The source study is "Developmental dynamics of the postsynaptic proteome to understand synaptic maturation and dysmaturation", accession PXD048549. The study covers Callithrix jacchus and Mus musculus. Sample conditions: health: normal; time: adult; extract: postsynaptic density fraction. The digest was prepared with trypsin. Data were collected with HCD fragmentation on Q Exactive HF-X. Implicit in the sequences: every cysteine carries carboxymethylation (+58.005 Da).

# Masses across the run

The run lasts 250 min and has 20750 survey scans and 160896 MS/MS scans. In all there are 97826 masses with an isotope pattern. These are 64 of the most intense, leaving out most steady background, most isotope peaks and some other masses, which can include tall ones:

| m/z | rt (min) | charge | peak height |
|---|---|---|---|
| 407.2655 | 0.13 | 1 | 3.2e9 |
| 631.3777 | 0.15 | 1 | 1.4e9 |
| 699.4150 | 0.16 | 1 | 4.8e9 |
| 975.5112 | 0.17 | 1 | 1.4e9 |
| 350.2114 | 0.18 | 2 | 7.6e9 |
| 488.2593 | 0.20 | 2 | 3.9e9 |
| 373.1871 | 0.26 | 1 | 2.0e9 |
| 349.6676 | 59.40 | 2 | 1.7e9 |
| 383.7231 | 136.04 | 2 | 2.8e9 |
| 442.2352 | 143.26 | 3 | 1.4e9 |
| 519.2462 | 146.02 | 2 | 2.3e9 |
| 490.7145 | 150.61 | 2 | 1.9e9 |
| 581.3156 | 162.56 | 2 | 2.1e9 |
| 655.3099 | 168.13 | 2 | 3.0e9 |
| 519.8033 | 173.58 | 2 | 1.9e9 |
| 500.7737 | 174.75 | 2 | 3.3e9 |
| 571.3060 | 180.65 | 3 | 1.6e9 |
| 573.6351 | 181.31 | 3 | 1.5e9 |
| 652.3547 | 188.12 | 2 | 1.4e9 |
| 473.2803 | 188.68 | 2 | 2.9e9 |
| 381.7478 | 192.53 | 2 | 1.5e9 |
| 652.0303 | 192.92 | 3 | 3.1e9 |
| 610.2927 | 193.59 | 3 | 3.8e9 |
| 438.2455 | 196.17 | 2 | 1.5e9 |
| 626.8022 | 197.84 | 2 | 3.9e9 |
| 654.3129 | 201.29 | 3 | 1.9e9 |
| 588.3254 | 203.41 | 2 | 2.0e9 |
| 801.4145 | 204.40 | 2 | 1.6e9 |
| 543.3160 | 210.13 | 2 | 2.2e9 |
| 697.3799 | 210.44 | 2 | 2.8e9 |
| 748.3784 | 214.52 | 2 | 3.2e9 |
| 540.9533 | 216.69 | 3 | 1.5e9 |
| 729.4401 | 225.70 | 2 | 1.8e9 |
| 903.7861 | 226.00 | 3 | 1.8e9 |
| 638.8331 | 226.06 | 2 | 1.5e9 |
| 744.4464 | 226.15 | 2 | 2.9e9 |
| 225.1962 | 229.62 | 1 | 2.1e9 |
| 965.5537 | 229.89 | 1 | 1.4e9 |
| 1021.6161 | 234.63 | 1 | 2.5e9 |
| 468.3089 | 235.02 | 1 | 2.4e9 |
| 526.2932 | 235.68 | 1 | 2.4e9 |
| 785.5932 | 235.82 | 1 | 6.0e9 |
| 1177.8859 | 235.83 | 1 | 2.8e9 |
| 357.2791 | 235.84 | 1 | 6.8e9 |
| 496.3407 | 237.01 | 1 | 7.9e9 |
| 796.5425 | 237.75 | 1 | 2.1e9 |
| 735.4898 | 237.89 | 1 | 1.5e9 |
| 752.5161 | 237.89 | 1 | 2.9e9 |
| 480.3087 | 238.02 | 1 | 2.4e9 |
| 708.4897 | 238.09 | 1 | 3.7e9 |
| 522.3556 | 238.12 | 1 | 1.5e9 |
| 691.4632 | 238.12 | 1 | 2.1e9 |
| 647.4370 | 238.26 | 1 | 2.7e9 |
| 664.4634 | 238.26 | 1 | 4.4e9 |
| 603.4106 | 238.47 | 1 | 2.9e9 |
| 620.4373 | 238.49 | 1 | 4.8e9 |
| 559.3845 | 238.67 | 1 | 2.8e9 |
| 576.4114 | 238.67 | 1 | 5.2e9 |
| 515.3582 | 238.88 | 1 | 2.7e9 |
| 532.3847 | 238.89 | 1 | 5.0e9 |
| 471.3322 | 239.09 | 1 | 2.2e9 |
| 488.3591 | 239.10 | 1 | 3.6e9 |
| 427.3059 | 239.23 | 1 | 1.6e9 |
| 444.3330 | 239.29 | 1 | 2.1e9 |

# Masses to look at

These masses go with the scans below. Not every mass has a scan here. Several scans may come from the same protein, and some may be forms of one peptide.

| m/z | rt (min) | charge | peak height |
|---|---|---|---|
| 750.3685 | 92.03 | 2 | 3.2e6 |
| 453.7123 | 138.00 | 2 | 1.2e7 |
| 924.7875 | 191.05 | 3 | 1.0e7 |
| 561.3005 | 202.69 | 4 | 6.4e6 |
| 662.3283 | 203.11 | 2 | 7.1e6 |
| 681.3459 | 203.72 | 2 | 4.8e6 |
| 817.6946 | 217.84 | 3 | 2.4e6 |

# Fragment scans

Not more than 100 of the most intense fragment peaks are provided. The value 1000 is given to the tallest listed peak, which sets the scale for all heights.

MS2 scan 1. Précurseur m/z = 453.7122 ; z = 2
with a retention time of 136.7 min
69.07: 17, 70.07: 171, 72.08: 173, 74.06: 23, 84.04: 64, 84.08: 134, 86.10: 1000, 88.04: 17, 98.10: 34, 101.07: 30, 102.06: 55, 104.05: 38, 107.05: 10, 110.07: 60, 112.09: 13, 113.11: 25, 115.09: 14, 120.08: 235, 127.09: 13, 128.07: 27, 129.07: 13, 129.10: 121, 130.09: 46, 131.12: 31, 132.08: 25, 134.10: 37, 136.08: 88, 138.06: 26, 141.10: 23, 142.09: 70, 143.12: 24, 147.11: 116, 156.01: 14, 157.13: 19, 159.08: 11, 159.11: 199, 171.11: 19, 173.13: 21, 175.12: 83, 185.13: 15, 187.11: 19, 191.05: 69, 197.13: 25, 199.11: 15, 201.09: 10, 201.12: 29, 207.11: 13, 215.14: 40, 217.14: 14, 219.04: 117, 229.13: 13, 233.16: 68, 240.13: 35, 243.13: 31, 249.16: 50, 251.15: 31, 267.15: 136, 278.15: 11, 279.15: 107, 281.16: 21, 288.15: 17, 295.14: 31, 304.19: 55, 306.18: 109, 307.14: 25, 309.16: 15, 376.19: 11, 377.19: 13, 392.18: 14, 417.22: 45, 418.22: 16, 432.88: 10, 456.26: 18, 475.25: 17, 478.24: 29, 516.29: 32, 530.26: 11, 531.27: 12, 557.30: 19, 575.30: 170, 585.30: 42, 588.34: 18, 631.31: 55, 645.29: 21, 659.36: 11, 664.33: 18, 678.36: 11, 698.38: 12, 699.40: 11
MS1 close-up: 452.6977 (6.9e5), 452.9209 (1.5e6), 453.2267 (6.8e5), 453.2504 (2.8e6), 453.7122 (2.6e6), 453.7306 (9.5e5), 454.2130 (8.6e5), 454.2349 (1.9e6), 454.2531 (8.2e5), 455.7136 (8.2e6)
Peptide call: GCIPTMAR
Posterior probability: 90%
Other contenders: none found
Fragment ions:
imm L/I 86.10
imm P 70.07
y(5) 575.30
b(2) 219.04
y(5)-H2O 2+ 279.15
y(1) 175.12
a(2) 191.05
imm M 104.05
y(4) 478.24
imm T 74.06
y(5) 2+ 288.15
imm R-NH3 112.09
y(3) 377.19
Probably mixed in: RVAEELALEQAK [z=3] - y(1) 147.11, b(4) 456.26, y(4) 475.25, b(5) 585.30, y(5) 588.34, b(6) 698.38

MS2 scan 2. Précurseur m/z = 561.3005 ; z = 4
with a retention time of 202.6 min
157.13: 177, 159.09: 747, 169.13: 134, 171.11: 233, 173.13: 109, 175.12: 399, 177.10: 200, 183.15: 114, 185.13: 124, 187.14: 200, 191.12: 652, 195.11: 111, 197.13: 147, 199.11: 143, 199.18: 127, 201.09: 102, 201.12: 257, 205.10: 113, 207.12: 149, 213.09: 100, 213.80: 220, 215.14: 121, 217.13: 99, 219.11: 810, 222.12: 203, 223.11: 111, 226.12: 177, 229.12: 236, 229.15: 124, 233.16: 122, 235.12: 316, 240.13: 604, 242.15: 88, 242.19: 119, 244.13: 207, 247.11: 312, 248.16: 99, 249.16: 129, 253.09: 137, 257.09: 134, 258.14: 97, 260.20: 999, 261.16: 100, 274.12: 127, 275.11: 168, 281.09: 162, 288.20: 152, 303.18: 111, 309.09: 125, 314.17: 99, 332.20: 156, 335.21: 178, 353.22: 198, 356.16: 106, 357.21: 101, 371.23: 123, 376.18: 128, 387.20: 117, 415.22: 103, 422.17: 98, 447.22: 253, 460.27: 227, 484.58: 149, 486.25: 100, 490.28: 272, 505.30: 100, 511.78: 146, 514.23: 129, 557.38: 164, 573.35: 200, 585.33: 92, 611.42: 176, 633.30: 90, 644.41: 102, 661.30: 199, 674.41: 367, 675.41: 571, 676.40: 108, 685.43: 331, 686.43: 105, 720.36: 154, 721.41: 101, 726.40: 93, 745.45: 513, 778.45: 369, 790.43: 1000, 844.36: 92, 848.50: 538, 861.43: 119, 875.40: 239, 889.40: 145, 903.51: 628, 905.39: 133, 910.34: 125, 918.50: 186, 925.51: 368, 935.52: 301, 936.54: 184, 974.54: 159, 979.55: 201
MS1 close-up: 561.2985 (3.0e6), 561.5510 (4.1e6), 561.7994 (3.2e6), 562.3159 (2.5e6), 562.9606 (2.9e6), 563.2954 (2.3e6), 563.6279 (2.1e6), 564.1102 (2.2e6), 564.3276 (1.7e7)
Peptide call: EKLCFLDKVEPHATIAEIK
Posterior probability: 90%
Other contenders: none found
Fragment ions:
y(2) 260.20
b(2)-H2O 240.13
y(7) 745.45
y(6) 674.41
y(9) 2+ 490.28
y(4) 460.27
y(9) 979.55
y(5) 573.35
b(5)-H2O 661.30
b(3)-H2O 353.22
b(7)-H2O 889.40
b(4)-H2O 514.23
b(3) 371.23
y(2)-H2O 242.19
b(2) 258.14

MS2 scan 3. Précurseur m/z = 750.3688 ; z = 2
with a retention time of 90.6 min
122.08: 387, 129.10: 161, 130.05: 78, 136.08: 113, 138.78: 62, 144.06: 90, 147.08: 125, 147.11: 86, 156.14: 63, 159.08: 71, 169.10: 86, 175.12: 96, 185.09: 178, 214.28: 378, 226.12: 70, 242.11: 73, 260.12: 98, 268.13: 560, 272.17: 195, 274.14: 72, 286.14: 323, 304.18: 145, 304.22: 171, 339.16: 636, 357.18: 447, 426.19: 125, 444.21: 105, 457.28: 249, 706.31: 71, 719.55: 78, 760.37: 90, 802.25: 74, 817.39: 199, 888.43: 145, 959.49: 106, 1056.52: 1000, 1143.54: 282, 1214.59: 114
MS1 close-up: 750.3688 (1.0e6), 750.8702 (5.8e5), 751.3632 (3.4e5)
Peptide call: [+42.0106]-AATASPAAGGMDGKPR
Posterior probability: 99%
Other contenders: none found
Fragment ions:
y(11) 1056.52
b(4)-H2O 339.16
b(3)-H2O 268.13
b(4) 357.18
b(3) 286.14
y(12) 1143.54
y(4) 457.28
y(8) 817.39
y(2) 272.17
b(2) 185.09
y(9) 888.43
b(5)-H2O 426.19
y(13) 1214.59
y(10) 959.49
b(5) 444.21
int. TAS 260.12
y(1) 175.12
y(7) 760.37
int. PA 169.10
int. TAS-H2O 242.11

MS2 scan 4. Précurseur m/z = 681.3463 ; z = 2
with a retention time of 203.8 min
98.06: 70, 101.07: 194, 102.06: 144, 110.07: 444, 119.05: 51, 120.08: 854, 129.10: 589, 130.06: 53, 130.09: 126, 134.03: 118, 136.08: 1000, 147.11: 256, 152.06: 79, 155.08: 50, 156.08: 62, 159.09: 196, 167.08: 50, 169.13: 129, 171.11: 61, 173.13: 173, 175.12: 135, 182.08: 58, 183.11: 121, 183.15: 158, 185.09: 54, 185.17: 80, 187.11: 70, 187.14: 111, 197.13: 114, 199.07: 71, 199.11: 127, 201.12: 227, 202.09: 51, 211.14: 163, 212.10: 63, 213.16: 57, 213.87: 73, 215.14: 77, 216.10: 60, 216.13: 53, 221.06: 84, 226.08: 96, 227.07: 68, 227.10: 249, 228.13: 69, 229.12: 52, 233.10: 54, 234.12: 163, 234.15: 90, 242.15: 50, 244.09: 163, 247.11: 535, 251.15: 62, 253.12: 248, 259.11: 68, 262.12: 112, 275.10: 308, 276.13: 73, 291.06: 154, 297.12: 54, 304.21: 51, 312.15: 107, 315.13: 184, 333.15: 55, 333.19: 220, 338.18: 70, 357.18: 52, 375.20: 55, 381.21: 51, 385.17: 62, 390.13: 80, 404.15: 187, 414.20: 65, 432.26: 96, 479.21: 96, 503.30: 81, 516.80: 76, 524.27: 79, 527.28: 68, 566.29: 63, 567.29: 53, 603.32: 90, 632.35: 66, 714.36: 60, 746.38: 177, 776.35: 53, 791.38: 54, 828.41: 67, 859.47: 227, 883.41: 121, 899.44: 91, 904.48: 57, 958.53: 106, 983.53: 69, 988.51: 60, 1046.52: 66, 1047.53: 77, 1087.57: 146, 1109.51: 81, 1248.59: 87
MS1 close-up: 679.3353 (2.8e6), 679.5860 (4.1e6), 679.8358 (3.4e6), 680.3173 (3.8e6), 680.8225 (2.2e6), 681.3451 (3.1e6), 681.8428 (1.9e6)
Peptide call: ICEVINEAVWK
Posterior probability: 90%
Other contenders: none found
Fragment ions:
y(1)-H2O 129.10
a(2) 247.11
b(2) 275.10
y(1) 147.11
y(7) 859.47
y(2) 333.19
imm W 159.09
b(3) 404.15
int. NEA 315.13
y(6) 746.38
y(9) 1087.57
imm E 102.06
y(1)-NH3 130.09
y(8) 958.53
y(3) 432.26
y(10) 1248.59
y(4) 503.30
int. CEV 390.13
y(5) 632.35
int. NEAV 414.20
int. NEA-H2O 297.12
int. INE 357.18

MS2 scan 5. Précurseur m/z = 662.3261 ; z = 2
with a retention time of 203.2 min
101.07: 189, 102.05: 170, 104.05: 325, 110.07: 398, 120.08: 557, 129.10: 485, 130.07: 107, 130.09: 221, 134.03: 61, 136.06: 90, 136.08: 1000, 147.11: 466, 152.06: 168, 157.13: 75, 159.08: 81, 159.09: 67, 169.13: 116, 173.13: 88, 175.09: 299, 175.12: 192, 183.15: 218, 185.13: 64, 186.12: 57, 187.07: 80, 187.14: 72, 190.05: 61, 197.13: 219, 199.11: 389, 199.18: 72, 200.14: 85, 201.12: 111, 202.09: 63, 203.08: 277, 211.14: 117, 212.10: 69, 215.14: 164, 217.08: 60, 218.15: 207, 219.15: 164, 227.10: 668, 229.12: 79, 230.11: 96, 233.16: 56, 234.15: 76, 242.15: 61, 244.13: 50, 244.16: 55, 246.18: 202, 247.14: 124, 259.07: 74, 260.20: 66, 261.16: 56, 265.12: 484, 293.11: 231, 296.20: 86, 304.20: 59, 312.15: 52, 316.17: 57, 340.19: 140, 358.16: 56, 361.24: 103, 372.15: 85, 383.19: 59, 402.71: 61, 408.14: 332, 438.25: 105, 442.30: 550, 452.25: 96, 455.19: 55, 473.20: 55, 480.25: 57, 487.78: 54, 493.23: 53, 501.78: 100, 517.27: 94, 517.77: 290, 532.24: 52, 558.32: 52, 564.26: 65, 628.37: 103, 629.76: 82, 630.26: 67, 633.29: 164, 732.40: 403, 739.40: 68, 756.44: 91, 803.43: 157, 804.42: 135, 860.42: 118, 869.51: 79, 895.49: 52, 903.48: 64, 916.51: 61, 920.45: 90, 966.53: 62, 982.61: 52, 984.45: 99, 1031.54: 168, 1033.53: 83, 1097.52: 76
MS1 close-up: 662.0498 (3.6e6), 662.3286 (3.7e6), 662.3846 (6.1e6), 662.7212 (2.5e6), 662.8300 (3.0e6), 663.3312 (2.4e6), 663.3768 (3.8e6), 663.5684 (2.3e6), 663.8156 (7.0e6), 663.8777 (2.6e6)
Peptide call: YEDLAPCITLK
Posterior probability: 99%
Other contenders: none found
Fragment ions:
imm Y 136.08
y(1)-H2O 129.10
a(2) 265.12
y(1) 147.11
y(6) 732.40
b(3) 408.14
b(2) 293.11
y(1)-NH3 130.09
imm E 102.05
y(9) 1031.54
y(7) 803.43
y(3) 361.24
y(2) 260.20
y(8) 916.51
int. PCIT 473.20

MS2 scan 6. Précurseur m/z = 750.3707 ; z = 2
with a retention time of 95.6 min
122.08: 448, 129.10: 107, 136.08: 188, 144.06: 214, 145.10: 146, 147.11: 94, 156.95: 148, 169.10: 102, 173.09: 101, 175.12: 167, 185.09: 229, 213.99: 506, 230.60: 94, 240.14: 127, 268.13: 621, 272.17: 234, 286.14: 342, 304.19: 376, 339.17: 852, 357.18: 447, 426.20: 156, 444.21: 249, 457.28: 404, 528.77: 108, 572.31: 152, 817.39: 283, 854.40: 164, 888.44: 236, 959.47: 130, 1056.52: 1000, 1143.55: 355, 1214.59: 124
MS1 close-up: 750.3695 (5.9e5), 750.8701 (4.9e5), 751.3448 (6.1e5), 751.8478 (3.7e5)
The same precursor as scan 3, but 5 min later. Shared peaks include that scan's y(2), y(4), y(8), y(9), y(10), y(11), y(12) and y(13).
Peptide call: [+42.0106]-AATASPAAGGMDGKPR
Posterior probability: 99%
Other contenders: none found
Fragment ions:
y(11) 1056.52
b(4)-H2O 339.17
b(3)-H2O 268.13
b(4) 357.18
y(4) 457.28
y(12) 1143.55
b(3) 286.14
y(8) 817.39
b(5) 444.21
y(9) 888.44
y(2) 272.17
b(2) 185.09
y(1) 175.12
b(5)-H2O 426.20
y(5) 572.31
int. AT-CO 145.10
y(10) 959.47
int. PAA 240.14
y(13) 1214.59
y(11) 2+ 528.77
int. PA 169.10
int. AT 173.09

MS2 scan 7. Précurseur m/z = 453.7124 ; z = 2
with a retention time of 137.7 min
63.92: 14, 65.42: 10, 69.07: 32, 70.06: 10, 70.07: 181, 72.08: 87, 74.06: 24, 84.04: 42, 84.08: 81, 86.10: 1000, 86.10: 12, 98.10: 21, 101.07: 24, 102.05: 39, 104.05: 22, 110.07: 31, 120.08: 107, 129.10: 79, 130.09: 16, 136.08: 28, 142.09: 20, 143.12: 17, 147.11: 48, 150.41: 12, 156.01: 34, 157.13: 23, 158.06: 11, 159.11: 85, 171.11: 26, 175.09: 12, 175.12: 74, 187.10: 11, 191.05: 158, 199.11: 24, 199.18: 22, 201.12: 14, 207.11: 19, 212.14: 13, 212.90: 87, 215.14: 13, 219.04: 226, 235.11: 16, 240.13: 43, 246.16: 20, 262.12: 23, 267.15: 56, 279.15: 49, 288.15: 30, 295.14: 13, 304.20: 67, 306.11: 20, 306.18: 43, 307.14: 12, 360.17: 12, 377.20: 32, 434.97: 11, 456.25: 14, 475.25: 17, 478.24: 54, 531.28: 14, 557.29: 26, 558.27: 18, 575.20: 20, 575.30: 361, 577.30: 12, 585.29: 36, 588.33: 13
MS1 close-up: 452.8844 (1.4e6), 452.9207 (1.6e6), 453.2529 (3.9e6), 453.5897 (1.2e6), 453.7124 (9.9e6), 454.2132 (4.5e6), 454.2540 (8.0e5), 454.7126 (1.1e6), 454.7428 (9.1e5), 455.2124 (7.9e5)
Same precursor as scan 1. Recurring here: scan 1's b(2), y(1), y(3), y(4), y(5) and y(5) 2+.
Peptide call: GCIPTMAR
Posterior probability: 99%
Other contenders: none found
Fragment ions:
imm L/I 86.10
y(5) 575.30
b(2) 219.04
imm P 70.07
a(2) 191.05
y(1) 175.12
y(4) 478.24
y(5)-H2O 2+ 279.15
y(3) 377.20
y(5) 2+ 288.15
int. PT-CO 171.11
y(5)-H2O 557.29
int. PT 199.11
imm T 74.06
imm M 104.05
y(2) 246.16
y(5)-NH3 558.27
y(3)-NH3 360.17
Probably mixed in: RVAEELALEQAK [z=3] - y(1) 147.11, b(4) 456.25, y(4) 475.25, b(5) 585.29, y(5) 588.33

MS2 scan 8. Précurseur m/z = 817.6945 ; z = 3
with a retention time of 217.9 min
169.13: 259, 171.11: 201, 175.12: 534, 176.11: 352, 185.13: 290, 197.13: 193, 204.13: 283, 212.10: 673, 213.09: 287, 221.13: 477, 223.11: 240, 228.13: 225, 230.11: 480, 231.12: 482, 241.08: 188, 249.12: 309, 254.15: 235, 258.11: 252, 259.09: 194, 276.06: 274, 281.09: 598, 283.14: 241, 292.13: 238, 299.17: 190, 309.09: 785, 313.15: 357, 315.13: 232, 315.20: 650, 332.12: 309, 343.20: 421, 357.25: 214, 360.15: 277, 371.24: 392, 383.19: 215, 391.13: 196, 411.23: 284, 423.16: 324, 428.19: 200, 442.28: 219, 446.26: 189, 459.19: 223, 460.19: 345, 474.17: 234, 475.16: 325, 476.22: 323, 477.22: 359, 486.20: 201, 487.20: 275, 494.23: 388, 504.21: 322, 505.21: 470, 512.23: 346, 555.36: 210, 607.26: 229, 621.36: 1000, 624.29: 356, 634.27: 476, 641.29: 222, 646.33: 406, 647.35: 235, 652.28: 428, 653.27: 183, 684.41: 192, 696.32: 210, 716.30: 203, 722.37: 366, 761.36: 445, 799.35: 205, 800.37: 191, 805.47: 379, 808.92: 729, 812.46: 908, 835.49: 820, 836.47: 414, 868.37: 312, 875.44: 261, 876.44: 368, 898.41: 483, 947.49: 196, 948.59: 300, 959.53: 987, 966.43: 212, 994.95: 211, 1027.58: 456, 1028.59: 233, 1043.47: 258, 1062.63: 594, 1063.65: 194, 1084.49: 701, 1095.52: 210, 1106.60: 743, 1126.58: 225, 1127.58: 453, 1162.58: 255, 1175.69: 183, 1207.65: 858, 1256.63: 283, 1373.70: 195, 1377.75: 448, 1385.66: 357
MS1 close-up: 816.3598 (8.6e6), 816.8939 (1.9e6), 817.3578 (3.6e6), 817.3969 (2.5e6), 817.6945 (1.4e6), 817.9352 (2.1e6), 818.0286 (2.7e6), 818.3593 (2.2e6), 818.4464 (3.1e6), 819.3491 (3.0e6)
Peptide call: YSDPGPVYDCLVWHDGEVWR
Posterior probability: 90%
Other contenders: none found
Fragment ions:
y(8) 1084.49
y(1) 175.12
y(7) 898.41
y(6) 761.36
y(5) 646.33
y(13) 2+ 868.37
y(17) 2+ 1043.47
a(2) 223.11
y(15) 2+ 966.43
y(16) 2+ 994.95
Probably mixed in: QEGLTFFGAELAPVR [z=2] - b(2) 258.11, y(3) 371.24, y(4) 442.28, y(5) 555.36, y(6) 684.41, y(8) 812.46, y(9) 959.53, y(10) 1106.60, y(11) 1207.65, y(13) 1377.75

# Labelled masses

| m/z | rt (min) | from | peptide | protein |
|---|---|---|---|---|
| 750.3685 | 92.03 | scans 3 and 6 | [+42.0106]-AATASPAAGGMDGKPR | SLC25A11 |
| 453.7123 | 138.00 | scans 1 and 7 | GCIPTMAR | SLC25A11 |
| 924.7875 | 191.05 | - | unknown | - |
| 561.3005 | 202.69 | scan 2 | EKLCFLDKVEPHATIAEIK | TECR |
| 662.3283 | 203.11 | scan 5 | YEDLAPCITLK | TPP2 |
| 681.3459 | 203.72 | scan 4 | ICEVINEAVWK | TPP2 |
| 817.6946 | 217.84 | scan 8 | YSDPGPVYDCLVWHDGEVWR | TPP2 |

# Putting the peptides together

- Scans 1, 3, 6 and 7: 2 peptides of Mitochondrial 2-oxoglutarate/malate carrier protein (SLC25A11, F6RKX7). These scans cover residues 2-17 and 183-190 of its 314 residues.
- Scans 4, 5 and 8: 3 peptides of Tripeptidyl-peptidase 2 (TPP2, F7BZ13). These scans cover residues 188-207, 341-351 and 781-791 of its 1282 residues.